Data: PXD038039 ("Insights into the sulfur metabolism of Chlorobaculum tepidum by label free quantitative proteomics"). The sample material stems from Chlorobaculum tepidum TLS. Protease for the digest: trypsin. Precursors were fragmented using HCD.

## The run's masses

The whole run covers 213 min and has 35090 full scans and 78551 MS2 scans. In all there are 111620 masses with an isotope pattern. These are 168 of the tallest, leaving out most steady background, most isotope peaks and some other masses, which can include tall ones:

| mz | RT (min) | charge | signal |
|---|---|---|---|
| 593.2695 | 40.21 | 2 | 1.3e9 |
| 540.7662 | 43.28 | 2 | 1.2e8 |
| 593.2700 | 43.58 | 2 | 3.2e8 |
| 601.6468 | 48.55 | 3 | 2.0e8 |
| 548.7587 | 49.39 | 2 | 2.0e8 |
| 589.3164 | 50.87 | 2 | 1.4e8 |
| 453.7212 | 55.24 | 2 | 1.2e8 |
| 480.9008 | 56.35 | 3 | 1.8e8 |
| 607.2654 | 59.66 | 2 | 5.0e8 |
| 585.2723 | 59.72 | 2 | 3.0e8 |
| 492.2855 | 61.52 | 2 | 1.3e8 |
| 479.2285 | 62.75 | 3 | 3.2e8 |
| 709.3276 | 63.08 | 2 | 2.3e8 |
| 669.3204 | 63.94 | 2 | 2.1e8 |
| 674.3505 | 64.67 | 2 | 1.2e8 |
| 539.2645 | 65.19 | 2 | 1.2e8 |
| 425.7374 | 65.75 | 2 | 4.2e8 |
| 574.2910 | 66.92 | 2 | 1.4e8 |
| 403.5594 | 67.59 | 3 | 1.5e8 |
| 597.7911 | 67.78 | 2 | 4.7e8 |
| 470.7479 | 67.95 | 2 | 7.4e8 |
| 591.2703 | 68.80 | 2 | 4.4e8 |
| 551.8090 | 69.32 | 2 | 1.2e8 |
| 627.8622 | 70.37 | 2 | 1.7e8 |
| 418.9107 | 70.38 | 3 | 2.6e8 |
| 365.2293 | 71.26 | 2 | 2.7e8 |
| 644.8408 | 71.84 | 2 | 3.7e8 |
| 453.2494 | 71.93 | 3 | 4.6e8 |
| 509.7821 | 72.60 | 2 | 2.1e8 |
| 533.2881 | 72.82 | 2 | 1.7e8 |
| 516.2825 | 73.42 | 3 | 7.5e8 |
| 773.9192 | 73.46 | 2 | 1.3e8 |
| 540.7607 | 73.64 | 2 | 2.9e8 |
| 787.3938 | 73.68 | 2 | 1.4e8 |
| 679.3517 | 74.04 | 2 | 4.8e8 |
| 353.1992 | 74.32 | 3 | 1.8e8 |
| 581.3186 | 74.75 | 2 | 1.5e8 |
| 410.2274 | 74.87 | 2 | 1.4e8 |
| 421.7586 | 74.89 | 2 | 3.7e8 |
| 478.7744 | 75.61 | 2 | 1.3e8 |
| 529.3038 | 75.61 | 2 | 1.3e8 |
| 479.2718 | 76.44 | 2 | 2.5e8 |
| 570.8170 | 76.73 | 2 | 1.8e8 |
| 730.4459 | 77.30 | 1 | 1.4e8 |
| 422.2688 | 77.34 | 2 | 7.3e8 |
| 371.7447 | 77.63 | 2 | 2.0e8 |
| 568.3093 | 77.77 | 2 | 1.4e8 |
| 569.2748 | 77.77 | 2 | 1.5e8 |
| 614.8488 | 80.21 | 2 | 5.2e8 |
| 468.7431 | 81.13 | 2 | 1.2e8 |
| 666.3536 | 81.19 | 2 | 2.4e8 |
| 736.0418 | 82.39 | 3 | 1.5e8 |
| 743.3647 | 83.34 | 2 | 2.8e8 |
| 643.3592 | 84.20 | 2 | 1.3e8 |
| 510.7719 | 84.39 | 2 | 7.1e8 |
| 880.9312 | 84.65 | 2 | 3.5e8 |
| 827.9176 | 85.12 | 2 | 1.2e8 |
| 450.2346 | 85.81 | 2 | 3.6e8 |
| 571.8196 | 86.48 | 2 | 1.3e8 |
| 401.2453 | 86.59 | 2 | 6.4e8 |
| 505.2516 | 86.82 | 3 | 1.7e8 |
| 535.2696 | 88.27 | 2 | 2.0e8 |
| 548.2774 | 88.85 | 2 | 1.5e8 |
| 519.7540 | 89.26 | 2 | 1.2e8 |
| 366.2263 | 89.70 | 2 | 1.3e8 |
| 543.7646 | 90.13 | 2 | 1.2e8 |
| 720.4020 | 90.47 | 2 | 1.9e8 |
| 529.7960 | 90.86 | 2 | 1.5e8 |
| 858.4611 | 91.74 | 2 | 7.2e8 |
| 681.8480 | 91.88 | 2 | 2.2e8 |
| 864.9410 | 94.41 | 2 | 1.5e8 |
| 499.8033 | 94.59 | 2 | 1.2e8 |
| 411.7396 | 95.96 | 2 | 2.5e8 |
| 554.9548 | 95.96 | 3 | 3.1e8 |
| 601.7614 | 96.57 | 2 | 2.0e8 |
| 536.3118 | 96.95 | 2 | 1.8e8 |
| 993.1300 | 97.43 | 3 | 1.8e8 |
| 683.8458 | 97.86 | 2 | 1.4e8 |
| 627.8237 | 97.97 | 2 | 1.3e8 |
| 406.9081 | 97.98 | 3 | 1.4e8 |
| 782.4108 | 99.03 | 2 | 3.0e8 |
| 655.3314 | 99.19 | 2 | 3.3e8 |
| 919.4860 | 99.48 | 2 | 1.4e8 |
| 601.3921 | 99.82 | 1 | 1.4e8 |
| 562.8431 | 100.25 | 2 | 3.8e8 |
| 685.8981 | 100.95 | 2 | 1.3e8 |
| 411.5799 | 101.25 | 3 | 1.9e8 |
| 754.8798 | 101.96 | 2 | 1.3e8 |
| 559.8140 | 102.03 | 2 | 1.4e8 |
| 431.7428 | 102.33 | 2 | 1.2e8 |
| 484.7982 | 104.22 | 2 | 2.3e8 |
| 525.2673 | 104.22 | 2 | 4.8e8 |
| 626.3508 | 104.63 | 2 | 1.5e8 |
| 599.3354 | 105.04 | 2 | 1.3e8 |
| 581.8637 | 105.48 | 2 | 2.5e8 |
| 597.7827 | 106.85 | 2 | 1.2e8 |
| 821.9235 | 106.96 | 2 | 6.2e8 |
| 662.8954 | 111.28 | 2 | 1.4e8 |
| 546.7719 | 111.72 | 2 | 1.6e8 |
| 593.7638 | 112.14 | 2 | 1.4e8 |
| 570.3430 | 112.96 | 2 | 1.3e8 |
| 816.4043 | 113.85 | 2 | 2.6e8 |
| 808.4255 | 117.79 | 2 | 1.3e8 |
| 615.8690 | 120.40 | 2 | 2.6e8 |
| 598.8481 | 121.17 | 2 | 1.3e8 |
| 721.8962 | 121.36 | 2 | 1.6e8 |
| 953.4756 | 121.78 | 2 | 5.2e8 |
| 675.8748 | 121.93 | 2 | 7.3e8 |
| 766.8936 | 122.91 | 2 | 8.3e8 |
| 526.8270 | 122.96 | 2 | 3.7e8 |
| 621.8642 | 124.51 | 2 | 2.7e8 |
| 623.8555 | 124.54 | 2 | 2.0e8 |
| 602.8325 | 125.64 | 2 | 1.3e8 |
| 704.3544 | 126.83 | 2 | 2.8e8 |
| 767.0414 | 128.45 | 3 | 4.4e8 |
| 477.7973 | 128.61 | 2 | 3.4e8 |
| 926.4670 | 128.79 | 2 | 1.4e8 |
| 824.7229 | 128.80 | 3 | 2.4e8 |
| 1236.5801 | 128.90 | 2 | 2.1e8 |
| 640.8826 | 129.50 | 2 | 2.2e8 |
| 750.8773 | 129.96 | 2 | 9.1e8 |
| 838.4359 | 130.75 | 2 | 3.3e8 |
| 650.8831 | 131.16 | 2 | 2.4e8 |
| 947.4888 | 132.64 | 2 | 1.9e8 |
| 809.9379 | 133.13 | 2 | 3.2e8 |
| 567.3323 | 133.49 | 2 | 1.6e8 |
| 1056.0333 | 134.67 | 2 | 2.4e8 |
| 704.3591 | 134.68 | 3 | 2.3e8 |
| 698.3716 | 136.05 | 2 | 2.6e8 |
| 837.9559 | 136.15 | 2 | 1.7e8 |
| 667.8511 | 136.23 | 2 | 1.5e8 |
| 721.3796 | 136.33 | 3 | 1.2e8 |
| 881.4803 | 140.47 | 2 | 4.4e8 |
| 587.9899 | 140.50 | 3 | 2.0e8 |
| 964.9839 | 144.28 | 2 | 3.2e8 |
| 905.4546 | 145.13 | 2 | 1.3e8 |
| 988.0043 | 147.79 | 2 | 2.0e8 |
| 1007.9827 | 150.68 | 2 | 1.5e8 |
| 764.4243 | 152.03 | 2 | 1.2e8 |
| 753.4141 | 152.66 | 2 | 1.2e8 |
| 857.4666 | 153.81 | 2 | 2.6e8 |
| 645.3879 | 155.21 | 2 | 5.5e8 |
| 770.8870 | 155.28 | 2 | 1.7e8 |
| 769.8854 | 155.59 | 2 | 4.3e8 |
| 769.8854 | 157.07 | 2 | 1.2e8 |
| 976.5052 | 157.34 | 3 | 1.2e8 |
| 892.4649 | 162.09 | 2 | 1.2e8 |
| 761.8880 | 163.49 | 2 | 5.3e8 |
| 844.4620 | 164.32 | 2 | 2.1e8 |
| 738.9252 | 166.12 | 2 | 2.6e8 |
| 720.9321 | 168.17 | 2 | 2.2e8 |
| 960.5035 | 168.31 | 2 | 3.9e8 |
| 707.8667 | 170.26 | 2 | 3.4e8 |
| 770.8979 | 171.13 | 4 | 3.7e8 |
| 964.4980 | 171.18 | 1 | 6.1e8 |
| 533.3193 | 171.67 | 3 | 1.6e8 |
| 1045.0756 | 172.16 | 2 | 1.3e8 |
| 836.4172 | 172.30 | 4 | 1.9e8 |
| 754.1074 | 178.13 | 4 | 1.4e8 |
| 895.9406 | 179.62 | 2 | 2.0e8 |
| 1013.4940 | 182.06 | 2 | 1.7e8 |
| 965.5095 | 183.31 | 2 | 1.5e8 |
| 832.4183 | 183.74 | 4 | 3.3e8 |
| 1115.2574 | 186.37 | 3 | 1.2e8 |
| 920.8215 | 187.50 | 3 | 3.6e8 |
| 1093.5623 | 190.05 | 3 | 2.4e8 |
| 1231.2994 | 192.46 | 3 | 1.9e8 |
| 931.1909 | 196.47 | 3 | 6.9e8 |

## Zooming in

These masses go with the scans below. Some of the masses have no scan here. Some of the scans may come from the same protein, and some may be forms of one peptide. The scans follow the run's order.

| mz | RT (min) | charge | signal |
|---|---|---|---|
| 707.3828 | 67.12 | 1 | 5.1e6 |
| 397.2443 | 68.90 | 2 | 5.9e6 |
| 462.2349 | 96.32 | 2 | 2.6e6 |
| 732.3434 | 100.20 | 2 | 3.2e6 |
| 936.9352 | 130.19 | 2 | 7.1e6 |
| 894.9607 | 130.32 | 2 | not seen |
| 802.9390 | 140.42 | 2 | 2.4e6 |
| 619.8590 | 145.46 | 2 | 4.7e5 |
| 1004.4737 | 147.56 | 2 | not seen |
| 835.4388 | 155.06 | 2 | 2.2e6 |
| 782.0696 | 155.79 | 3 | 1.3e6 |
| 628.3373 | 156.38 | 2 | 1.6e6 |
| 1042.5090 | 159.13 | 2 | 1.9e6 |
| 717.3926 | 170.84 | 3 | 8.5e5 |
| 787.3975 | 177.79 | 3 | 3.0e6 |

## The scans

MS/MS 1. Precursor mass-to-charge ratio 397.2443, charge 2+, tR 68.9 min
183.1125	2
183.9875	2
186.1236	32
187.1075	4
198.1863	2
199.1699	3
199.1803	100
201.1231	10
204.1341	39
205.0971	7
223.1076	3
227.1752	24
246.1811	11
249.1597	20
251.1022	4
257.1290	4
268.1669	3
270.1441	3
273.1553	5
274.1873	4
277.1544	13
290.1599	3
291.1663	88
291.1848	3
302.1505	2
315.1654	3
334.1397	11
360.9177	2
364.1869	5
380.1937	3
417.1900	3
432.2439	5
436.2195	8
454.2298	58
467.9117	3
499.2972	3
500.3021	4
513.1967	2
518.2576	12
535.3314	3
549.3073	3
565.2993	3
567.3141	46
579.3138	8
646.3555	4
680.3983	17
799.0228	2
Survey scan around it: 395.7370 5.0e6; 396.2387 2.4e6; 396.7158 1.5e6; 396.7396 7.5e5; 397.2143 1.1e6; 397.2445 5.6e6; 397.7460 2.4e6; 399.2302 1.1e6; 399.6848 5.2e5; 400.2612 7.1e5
Potential peptides:
1) IIIYSGK (almost certain)
Fragment matches:
m/z 204.1341: y2
m/z 291.1663: y3
m/z 454.2298: y4
m/z 567.3141: y5
m/z 680.3983: y6
m/z 227.1752: b2
m/z 186.1236: y2-H2O
m/z 187.1075: y2-NH3
m/z 273.1553: y3-H2O
m/z 436.2195: y4-H2O
m/z 549.3073: y5-H2O
m/z 199.1803: a2
m/z 223.1076: int YS-CO
m/z 249.1597: int IY-CO
m/z 251.1022: int YS
m/z 277.1544: int IY
m/z 364.1869: int IYS

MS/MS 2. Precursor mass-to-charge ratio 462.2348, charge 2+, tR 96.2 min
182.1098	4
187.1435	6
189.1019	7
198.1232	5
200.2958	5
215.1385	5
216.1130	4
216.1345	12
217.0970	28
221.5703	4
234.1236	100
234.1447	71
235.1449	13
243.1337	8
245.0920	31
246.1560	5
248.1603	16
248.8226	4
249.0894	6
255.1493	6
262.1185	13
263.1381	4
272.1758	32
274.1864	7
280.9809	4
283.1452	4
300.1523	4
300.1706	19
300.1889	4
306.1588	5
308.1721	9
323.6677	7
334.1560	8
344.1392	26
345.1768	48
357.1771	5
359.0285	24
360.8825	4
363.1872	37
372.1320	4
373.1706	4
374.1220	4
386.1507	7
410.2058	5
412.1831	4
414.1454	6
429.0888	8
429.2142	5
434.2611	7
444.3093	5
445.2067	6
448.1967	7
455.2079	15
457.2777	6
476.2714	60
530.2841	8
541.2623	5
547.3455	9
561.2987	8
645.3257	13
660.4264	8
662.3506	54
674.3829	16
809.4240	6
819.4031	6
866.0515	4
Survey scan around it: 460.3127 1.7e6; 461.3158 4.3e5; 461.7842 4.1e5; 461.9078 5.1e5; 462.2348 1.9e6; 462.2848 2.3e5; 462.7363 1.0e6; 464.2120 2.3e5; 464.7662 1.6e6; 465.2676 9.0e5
Potential peptides:
1) NFWIESK (almost certain)
Fragment matches:
m/z 234.1447: y2
m/z 363.1872: y3
m/z 476.2714: y4
m/z 662.3506: y5
m/z 809.4240: y6
m/z 262.1185: b2
m/z 448.1967: b3
m/z 216.1345: y2-H2O
m/z 345.1768: y3-H2O
m/z 645.3257: y5-NH3
m/z 245.0920: b2-NH3
m/z 234.1236: a2
m/z 215.1385: int IE-CO
m/z 243.1337: int IE
m/z 272.1758: int WI-CO
m/z 300.1706: int WI
m/z 306.1588: int FW-CO
m/z 334.1560: int FW
m/z 429.2142: int WIE

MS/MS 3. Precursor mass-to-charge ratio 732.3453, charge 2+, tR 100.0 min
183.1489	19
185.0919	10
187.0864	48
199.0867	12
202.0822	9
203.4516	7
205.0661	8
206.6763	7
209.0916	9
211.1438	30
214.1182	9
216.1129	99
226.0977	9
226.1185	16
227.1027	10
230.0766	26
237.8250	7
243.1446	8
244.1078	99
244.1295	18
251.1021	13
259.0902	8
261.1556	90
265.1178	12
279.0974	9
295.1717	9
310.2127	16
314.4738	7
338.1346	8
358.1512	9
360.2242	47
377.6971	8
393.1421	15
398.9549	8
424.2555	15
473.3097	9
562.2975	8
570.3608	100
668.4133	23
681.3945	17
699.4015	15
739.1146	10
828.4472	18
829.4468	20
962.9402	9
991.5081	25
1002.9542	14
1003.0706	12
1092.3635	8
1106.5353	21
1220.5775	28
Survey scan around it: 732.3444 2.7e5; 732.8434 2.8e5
Potential peptides:
1) GWNDYEEPLVNK (almost certain)
Fragment matches:
m/z 261.1556: y2
m/z 360.2242: y3
m/z 473.3097: y4
m/z 570.3608: y5
m/z 699.4015: y6
m/z 828.4472: y7
m/z 991.5081: y8
m/z 1106.5353: y9
m/z 1220.5775: y10
m/z 244.1078: b2
m/z 358.1512: b3
m/z 243.1446: y2-H2O
m/z 244.1295: y2-NH3
m/z 681.3945: y6-H2O
m/z 226.0977: b2-H2O
m/z 216.1129: a2
m/z 183.1489: int PL-CO
m/z 202.0822: int ND-CO
m/z 209.0916: int EP-H2O
m/z 211.1438: int PL
m/z 214.1182: int VN
m/z 227.1027: int EP
m/z 230.0766: int ND
m/z 251.1021: int DY-CO
m/z 259.0902: int EE
m/z 279.0974: int DY
m/z 310.2127: int PLV
m/z 393.1421: int NDY
m/z 424.2555: int PLVN

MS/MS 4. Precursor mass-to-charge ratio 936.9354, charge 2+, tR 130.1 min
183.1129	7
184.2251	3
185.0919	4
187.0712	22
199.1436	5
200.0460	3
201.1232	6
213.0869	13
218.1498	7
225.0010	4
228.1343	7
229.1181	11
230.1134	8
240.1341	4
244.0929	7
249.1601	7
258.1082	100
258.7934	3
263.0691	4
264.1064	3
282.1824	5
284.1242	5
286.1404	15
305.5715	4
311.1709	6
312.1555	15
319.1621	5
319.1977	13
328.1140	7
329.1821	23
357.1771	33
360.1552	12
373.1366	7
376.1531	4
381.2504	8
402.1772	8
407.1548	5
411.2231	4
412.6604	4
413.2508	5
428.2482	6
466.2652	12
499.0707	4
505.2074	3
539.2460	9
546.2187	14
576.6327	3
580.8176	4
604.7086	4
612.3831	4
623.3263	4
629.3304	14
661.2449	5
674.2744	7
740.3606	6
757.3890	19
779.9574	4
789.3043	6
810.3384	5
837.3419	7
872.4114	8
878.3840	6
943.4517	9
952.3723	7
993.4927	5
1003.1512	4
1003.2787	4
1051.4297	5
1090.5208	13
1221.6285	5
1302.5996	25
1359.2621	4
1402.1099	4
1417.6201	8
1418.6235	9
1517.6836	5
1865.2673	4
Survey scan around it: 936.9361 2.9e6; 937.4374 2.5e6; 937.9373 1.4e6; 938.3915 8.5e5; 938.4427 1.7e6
Potential peptides:
1) AGEVVDPDFADQYFTAK (almost certain)
Fragment matches:
m/z 218.1498: y2
m/z 319.1977: y3
m/z 466.2652: y4
m/z 629.3304: y5
m/z 757.3890: y6
m/z 872.4114: y7
m/z 943.4517: y8
m/z 1090.5208: y9
m/z 1302.5996: y11
m/z 1417.6201: y12
m/z 258.1082: b3
m/z 357.1771: b4
m/z 201.1232: y2-NH3
m/z 740.3606: y6-NH3
m/z 230.1134: a3
m/z 329.1821: a4
m/z 185.0919: int DP-CO
m/z 187.0712: int GE
m/z 199.1436: int VV
m/z 213.0869: int DP
m/z 229.1181: int EV
m/z 244.0929: int DQ
m/z 286.1404: int GEV
m/z 312.1555: int VDP
m/z 328.1140: int DPD
m/z 360.1552: int PDF
m/z 407.1548: int DQY
m/z 411.2231: int VVDP
m/z 546.2187: int PDFAD
m/z 674.2744: int PDFADQ
m/z 1418.6235: y12 isotope

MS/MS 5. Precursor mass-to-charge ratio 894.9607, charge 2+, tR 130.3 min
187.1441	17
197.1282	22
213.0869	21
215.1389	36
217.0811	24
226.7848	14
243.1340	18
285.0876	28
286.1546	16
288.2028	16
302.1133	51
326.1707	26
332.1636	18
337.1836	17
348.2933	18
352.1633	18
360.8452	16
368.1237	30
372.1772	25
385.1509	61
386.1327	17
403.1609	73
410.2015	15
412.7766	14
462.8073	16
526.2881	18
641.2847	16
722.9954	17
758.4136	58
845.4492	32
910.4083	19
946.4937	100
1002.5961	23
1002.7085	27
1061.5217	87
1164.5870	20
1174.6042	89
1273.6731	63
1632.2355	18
Potential peptides:
1) WDTIVLDTSPTGNTLR (almost certain)
Fragment matches:
m/z 288.2028: y2
m/z 758.4136: y7
m/z 845.4492: y8
m/z 946.4937: y9
m/z 1061.5217: y10
m/z 1174.6042: y11
m/z 1273.6731: y12
m/z 302.1133: b2
m/z 403.1609: b3
m/z 385.1509: b3-H2O
m/z 187.1441: int TI-CO
m/z 197.1282: int TI-H2O
m/z 215.1389: int TI
m/z 217.0811: int DT

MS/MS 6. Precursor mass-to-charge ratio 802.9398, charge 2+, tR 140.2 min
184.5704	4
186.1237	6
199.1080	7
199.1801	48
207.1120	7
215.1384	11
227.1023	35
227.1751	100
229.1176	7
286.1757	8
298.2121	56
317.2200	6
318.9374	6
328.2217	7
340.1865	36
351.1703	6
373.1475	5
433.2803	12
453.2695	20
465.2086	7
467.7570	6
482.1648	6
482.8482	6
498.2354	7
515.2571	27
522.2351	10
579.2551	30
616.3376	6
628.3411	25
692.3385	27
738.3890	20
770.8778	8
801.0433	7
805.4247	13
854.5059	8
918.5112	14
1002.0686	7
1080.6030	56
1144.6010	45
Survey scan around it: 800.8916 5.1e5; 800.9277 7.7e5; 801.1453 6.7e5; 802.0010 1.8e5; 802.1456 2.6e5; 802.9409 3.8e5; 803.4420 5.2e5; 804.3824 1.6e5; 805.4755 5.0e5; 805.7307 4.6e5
Potential peptides:
1) LLAYPEIIIGGNM(+15.99)GK (almost certain)
Fragment matches:
m/z 351.1703: y3
m/z 465.2086: y4
m/z 522.2351: y5
m/z 579.2551: y6
m/z 692.3385: y7
m/z 805.4247: y8
m/z 918.5112: y9
m/z 1144.6010: y11
m/z 227.1751: b2
m/z 298.2121: b3
m/z 186.1237: y2-H2O
m/z 515.2571: y6-CH4SO
m/z 628.3411: y7-CH4SO
m/z 854.5059: y9-CH4SO
m/z 1080.6030: y11-CH4SO
m/z 199.1801: a2
m/z 199.1080: int PE-CO
m/z 227.1023: int PE
m/z 340.1865: int PEI
m/z 453.2695: int PEII

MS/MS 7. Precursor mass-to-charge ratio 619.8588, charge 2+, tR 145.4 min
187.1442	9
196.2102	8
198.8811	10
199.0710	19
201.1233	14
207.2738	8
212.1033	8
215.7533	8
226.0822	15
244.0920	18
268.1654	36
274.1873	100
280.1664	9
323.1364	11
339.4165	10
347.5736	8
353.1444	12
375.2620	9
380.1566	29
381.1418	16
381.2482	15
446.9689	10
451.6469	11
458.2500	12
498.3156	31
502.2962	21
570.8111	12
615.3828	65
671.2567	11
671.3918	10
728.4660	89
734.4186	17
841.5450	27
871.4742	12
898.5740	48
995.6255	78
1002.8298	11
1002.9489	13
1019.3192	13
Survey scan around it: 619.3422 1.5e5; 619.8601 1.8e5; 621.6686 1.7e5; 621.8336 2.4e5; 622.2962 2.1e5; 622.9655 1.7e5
Potential peptides:
1) ENPGLLILDVR (almost certain)
Fragment matches:
m/z 274.1873: y2
m/z 502.2962: y4
m/z 615.3828: y5
m/z 728.4660: y6
m/z 841.5450: y7
m/z 898.5740: y8
m/z 995.6255: y9
m/z 498.3156: y9++
m/z 244.0920: b2
m/z 226.0822: b2-H2O
m/z 323.1364: b3-H2O
m/z 380.1566: b4-H2O
m/z 381.1418: b4-NH3
m/z 212.1033: int NP
m/z 268.1654: int PGL
m/z 381.2482: int PGLL

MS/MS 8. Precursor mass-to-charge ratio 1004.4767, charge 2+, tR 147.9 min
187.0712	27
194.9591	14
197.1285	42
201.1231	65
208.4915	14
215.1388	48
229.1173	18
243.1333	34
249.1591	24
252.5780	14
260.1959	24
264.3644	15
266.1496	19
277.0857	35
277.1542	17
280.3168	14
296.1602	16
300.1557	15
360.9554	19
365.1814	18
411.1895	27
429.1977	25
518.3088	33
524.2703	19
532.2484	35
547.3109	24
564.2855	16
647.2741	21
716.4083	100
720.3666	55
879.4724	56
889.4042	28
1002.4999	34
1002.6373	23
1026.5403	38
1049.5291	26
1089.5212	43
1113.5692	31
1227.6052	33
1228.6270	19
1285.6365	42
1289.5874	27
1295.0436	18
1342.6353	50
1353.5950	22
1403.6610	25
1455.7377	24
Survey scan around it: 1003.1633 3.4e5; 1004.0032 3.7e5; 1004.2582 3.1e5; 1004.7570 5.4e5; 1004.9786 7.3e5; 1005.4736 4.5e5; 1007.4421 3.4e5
Potential peptides:
1) YLM(+15.99)EIDNSFYPTPVFR (almost certain)
Fragment matches:
m/z 518.3088: y4
m/z 716.4083: y6
m/z 879.4724: y7
m/z 1026.5403: y8
m/z 1113.5692: y9
m/z 1227.6052: y10
m/z 1342.6353: y11
m/z 1455.7377: y12
m/z 277.1542: b2
m/z 249.1591: a2
m/z 296.1602: int PTP
Probable co-eluting peptide: VVENGQVTDKVVMLSAEDEENKITVPVSIELDENNR [z=4] - y4 532.2484, y5 647.2741, y7 889.4042, y9 1089.5212, y11 1285.6365

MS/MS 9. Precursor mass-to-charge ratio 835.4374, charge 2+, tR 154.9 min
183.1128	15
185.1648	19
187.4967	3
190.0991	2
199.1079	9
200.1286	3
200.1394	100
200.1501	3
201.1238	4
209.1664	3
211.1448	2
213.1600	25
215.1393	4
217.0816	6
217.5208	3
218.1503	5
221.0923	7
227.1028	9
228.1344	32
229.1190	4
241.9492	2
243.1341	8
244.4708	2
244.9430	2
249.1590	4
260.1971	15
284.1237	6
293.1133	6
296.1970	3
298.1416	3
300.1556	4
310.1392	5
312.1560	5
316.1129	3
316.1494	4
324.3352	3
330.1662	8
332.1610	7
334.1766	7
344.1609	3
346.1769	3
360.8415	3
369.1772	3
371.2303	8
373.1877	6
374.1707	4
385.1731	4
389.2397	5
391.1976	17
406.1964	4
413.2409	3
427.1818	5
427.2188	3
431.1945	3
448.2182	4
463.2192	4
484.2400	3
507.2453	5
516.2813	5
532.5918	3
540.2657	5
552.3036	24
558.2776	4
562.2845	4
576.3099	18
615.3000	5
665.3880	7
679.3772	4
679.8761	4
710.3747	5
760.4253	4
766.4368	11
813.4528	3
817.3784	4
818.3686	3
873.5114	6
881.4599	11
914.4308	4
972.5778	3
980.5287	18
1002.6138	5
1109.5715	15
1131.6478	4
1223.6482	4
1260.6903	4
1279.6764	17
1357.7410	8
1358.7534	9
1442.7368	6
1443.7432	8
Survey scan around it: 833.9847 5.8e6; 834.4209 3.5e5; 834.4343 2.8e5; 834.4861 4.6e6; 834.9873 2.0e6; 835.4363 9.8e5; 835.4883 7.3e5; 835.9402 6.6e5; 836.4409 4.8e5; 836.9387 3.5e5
Potential peptides:
1) NLYGLEVDTIYELK (almost certain)
Fragment matches:
m/z 260.1971: y2
m/z 389.2397: y3
m/z 552.3036: y4
m/z 665.3880: y5
m/z 766.4368: y6
m/z 881.4599: y7
m/z 980.5287: y8
m/z 1109.5715: y9
m/z 1279.6764: y11
m/z 1442.7368: y12
m/z 228.1344: b2
m/z 391.1976: b3
m/z 448.2182: b4
m/z 371.2303: y3-H2O
m/z 373.1877: b3-H2O
m/z 374.1707: b3-NH3
m/z 431.1945: b4-NH3
m/z 200.1394: a2
m/z 201.1238: int EV-CO
m/z 215.1393: int TI
m/z 217.0816: int DT
m/z 221.0923: int YG
m/z 229.1190: int EV
m/z 243.1341: int LE
m/z 293.1133: int YE
m/z 298.1416: int VDT-H2O
m/z 300.1556: int GLE
m/z 312.1560: int DTI-H2O
m/z 316.1494: int VDT
m/z 330.1662: int DTI
m/z 334.1766: int LYG
m/z 406.1964: int IYE
m/z 463.2192: int YGLE
m/z 507.2453: int TIYE
m/z 1443.7432: y12 isotope

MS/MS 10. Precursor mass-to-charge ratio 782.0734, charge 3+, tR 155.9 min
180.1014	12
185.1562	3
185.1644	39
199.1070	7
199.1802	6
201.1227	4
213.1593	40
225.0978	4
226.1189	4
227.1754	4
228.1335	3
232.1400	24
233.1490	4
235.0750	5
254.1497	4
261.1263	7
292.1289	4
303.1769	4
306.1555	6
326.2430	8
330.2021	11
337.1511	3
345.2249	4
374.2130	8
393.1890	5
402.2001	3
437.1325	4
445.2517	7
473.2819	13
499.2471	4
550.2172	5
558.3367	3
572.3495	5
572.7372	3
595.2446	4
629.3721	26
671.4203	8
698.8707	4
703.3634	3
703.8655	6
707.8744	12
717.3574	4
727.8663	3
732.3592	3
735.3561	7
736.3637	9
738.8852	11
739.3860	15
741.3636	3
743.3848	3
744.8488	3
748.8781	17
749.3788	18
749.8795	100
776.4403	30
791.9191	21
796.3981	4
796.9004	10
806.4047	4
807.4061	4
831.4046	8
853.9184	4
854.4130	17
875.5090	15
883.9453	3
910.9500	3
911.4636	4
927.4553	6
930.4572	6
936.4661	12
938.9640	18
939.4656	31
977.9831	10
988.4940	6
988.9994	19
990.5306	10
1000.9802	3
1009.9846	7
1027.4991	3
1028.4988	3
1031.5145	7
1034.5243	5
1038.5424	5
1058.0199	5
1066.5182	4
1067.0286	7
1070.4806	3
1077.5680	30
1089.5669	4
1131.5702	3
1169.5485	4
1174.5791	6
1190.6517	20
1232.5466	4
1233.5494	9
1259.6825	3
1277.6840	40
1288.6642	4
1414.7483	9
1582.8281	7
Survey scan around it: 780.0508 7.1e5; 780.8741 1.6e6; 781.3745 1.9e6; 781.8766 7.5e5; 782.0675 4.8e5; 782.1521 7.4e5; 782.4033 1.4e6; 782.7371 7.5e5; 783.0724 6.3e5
Potential peptides:
1) VLIM(+15.99)SSDPAHSLSDVFGVQIGR (almost certain)
Fragment matches:
m/z 232.1400: y2
m/z 345.2249: y3
m/z 572.3495: y5
m/z 629.3721: y6
m/z 776.4403: y7
m/z 875.5090: y8
m/z 990.5306: y9
m/z 1077.5680: y10
m/z 1190.6517: y11
m/z 1277.6840: y12
m/z 1414.7483: y13
m/z 707.8744: y13++
m/z 743.3848: y14++
m/z 1582.8281: y15
m/z 791.9191: y15++
m/z 1009.9846: y19++
m/z 1066.5182: y20++
m/z 213.1593: b2
m/z 326.2430: b3
m/z 473.2819: b4
m/z 930.4572: b9
m/z 735.3561: b14++
m/z 936.4661: b18++
m/z 1259.6825: y12-H2O
m/z 698.8707: y13-H2O++
m/z 883.9453: y17-H2O++
m/z 977.9831: y19-CH4SO++
m/z 1000.9802: y19-H2O++
m/z 1034.5243: y20-CH4SO++
m/z 1058.0199: y20-NH3++
m/z 927.4553: b18-H2O++
m/z 185.1644: a2
m/z 199.1802: int LI-CO
m/z 201.1227: int SL
m/z 225.0978: int HS
m/z 227.1754: int LI
m/z 228.1335: int VQ
m/z 235.0750: int M(+15.99)S
m/z 261.1263: int IM(+15.99)
m/z 306.1555: int PAH
m/z 374.2130: int LIM(+15.99)
m/z 393.1890: int PAHS
m/z 437.1325: int M(+15.99)SSD
m/z 1067.0286: y20++ isotope

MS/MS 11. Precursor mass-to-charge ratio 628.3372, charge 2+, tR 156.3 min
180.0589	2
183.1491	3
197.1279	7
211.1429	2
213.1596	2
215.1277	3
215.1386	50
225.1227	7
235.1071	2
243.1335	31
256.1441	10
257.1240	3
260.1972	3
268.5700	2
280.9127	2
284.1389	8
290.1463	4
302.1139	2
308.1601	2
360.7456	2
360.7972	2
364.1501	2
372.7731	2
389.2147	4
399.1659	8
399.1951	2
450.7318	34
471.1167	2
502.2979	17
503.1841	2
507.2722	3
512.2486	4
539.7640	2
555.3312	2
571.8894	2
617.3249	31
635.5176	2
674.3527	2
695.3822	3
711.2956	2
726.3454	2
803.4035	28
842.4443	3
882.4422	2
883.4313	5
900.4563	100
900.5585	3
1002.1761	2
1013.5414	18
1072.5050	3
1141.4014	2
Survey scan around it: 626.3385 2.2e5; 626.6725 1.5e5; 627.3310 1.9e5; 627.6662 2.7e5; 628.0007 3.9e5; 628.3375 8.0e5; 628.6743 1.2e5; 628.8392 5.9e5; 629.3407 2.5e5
Potential peptides:
1) EILPWDLVDR (almost certain)
Fragment matches:
m/z 290.1463: y2
m/z 389.2147: y3
m/z 502.2979: y4
m/z 617.3249: y5
m/z 803.4035: y6
m/z 900.4563: y7
m/z 450.7318: y7++
m/z 1013.5414: y8
m/z 507.2722: y8++
m/z 243.1335: b2
m/z 882.4422: y7-H2O
m/z 883.4313: y7-NH3
m/z 225.1227: b2-H2O
m/z 215.1386: a2
m/z 183.1491: int LP-CO
m/z 211.1429: int LP
m/z 213.1596: int LV
m/z 256.1441: int PW-CO
m/z 284.1389: int PW
m/z 302.1139: int WD
m/z 399.1659: int PWD
m/z 512.2486: int LPWD
m/z 726.3454: int PWDLVD

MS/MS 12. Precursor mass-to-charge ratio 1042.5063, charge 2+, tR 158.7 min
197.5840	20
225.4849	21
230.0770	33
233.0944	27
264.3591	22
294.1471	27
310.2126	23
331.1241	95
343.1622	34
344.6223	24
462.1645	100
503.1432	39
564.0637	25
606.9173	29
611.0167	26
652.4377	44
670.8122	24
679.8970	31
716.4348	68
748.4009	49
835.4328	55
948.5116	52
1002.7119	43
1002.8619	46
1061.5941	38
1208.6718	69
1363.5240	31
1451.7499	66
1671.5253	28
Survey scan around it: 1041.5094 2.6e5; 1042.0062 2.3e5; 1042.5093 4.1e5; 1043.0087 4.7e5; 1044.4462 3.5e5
Potential peptides:
1) QM(+15.99)EDINEFILSPEVTFR (highly likely)
Fragment matches:
m/z 748.4009: y6
m/z 835.4328: y7
m/z 948.5116: y8
m/z 1061.5941: y9
m/z 1208.6718: y10
m/z 1451.7499: y12
m/z 503.1432: b4-NH3
m/z 343.1622: int DIN

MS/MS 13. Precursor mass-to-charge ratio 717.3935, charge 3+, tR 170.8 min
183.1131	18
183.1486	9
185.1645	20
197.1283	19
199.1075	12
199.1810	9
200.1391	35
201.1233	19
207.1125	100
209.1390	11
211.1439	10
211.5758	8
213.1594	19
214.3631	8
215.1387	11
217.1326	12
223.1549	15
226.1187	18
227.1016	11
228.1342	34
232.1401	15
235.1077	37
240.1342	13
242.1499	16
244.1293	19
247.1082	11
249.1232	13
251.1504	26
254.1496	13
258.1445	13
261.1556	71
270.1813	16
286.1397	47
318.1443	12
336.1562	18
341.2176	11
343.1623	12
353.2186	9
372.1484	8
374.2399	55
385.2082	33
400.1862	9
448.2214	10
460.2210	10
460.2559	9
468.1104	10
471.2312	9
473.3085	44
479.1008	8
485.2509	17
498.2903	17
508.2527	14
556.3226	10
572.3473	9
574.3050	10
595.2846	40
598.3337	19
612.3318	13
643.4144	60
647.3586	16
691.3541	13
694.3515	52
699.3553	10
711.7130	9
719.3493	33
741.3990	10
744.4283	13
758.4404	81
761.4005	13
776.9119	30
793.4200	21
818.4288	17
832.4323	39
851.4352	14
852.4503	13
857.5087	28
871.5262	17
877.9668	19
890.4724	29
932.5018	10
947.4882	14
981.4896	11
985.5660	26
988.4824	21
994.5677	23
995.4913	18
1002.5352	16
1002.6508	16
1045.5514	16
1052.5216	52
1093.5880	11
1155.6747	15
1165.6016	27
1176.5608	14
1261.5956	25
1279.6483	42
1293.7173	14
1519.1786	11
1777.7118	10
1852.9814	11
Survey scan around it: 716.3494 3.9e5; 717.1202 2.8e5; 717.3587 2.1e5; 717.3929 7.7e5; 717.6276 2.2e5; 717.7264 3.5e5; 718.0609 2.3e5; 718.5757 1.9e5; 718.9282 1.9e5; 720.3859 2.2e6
Potential peptides:
1) AYTFVHLYGINIDGIVINK (almost certain)
Fragment matches:
m/z 261.1556: y2
m/z 374.2399: y3
m/z 473.3085: y4
m/z 643.4144: y6
m/z 758.4404: y7
m/z 871.5262: y8
m/z 985.5660: y9
m/z 1155.6747: y11
m/z 235.1077: b2
m/z 336.1562: b3
m/z 719.3493: b6
m/z 832.4323: b7
m/z 995.4913: b8
m/z 1052.5216: b9
m/z 1165.6016: b10
m/z 1279.6483: b11
m/z 1002.5352: b18++
m/z 244.1293: y2-NH3
m/z 318.1443: b3-H2O
m/z 574.3050: b10-H2O++
m/z 207.1125: a2
m/z 691.3541: a6
m/z 711.7130: precursor-NH3+++
m/z 270.1813: int GIV
m/z 286.1397: int IDG
m/z 341.2176: int INI
m/z 343.1623: int NID
m/z 385.2082: int DGIV
m/z 448.2214: int YGIN
m/z 485.2509: int TFVH
Probable co-eluting peptide: VKTDEETGQTLIAGMGELHLEILVDR [z=4] - y6 744.4283, y7 857.5087, y8 994.5677, y11 1293.7173

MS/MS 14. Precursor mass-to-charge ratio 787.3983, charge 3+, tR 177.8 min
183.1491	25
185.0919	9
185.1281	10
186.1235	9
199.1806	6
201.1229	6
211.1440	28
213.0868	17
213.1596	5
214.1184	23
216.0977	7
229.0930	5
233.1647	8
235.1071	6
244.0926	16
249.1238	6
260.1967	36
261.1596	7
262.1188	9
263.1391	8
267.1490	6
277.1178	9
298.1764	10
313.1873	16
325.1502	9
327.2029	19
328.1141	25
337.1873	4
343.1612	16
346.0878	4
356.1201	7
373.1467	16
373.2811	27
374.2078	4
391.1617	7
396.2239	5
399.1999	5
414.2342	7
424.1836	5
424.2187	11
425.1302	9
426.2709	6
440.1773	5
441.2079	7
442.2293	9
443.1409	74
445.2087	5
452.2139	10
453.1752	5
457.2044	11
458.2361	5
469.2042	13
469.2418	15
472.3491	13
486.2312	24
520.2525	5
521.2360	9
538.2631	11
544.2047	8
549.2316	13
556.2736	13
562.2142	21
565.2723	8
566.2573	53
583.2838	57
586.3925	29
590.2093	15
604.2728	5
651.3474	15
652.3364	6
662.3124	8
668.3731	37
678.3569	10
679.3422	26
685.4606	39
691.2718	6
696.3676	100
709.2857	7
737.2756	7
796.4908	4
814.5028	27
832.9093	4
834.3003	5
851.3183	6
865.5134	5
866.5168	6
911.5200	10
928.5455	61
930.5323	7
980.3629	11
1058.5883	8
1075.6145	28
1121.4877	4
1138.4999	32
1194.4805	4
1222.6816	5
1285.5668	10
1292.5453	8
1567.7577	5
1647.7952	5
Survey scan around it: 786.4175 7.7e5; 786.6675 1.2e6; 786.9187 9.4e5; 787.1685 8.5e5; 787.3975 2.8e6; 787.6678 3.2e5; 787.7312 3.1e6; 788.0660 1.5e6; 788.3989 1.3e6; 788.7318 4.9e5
Potential peptides:
1) PLSGNNIPDDDFFNEVNVLLK (almost certain)
Fragment matches:
m/z 260.1967: y2
m/z 373.2811: y3
m/z 472.3491: y4
m/z 586.3925: y5
m/z 685.4606: y6
m/z 814.5028: y7
m/z 928.5455: y8
m/z 1075.6145: y9
m/z 1222.6816: y10
m/z 1567.7577: y13
m/z 832.9093: y14++
m/z 211.1440: b2
m/z 298.1764: b3
m/z 469.2418: b5
m/z 583.2838: b6
m/z 696.3676: b7
m/z 1138.4999: b11
m/z 1285.5668: b12
m/z 796.4908: y7-H2O
m/z 911.5200: y8-NH3
m/z 1058.5883: y9-NH3
m/z 1647.7952: y14-NH3
m/z 337.1873: b4-H2O
m/z 452.2139: b5-NH3
m/z 565.2723: b6-H2O
m/z 566.2573: b6-NH3
m/z 678.3569: b7-H2O
m/z 679.3422: b7-NH3
m/z 183.1491: a2
m/z 668.3731: a7
m/z 185.0919: int PD-CO
m/z 186.1235: int VN-CO
m/z 201.1229: int LS
m/z 213.0868: int PD
m/z 213.1596: int VL
m/z 214.1184: int VN
m/z 216.0977: int NE-CO
m/z 229.0930: int NN
m/z 244.0926: int NE
m/z 262.1188: int FN
m/z 313.1873: int VNV
m/z 325.1502: int NEV-H2O
m/z 327.2029: int NVL
m/z 328.1141: int PDD
m/z 343.1612: int NEV
m/z 346.0878: int DDD
m/z 373.1467: int SGNN
m/z 391.1617: int FNE
m/z 399.1999: int GNNI
m/z 426.2709: int VNVL
m/z 442.2293: int EVNV
m/z 443.1409: int PDDD
m/z 457.2044: int NEVN
m/z 590.2093: int PDDDF
m/z 737.2756: int PDDDFF

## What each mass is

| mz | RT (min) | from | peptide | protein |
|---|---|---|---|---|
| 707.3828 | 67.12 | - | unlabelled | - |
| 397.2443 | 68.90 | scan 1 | IIIYSGK | arsenite-transporting ATPase (Q8KFH8) |
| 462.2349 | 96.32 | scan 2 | NFWIESK | arsenite-transporting ATPase (Q8KFH8) |
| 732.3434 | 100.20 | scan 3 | GWNDYEEPLVNK | Rhodanese domain-containing protein (Q8KE47) |
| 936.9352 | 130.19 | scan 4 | AGEVVDPDFADQYFTAK | Rhodanese domain-containing protein (Q8KE47) |
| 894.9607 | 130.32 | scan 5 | WDTIVLDTSPTGNTLR | arsenite-transporting ATPase (Q8KFH8) |
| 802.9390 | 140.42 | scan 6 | LLAYPEIIIGGNM(+15.99)GK | arsenite-transporting ATPase (Q8KFH8) |
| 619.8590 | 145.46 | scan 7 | ENPGLLILDVR | Rhodanese domain-containing protein (Q8KE47) |
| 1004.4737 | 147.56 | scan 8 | YLM(+15.99)EIDNSFYPTPVFR | arsenite-transporting ATPase (Q8KFH8) |
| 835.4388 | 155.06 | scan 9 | NLYGLEVDTIYELK | arsenite-transporting ATPase (Q8KFH8) |
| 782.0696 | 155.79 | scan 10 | VLIM(+15.99)SSDPAHSLSDVFGVQIGR | arsenite-transporting ATPase (Q8KFH8) |
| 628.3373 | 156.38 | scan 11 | EILPWDLVDR | Rhodanese domain-containing protein (Q8KE47) |
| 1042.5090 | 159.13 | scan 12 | QM(+15.99)EDINEFILSPEVTFR | arsenite-transporting ATPase (Q8KFH8) |
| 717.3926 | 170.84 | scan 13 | AYTFVHLYGINIDGIVINK | arsenite-transporting ATPase (Q8KFH8) |
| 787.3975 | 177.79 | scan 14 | PLSGNNIPDDDFFNEVNVLLK | arsenite-transporting ATPase (Q8KFH8) |

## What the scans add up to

- Scans 1, 2, 5, 6, 8, 9, 10, 12, 13 and 14: 10 peptides of arsenite-transporting ATPase (CT0348, Q8KFH8). These scans cover residues 18-24, 47-68, 77-90, 141-171, 186-223, 239-257, 279-294 and 330-336 of its 436 residues.
- Scans 3, 4, 7 and 11: 4 peptides of Rhodanese domain-containing protein (CT0843, Q8KE47). These scans cover residues 17-26, 29-39 and 117-145 of its 157 residues.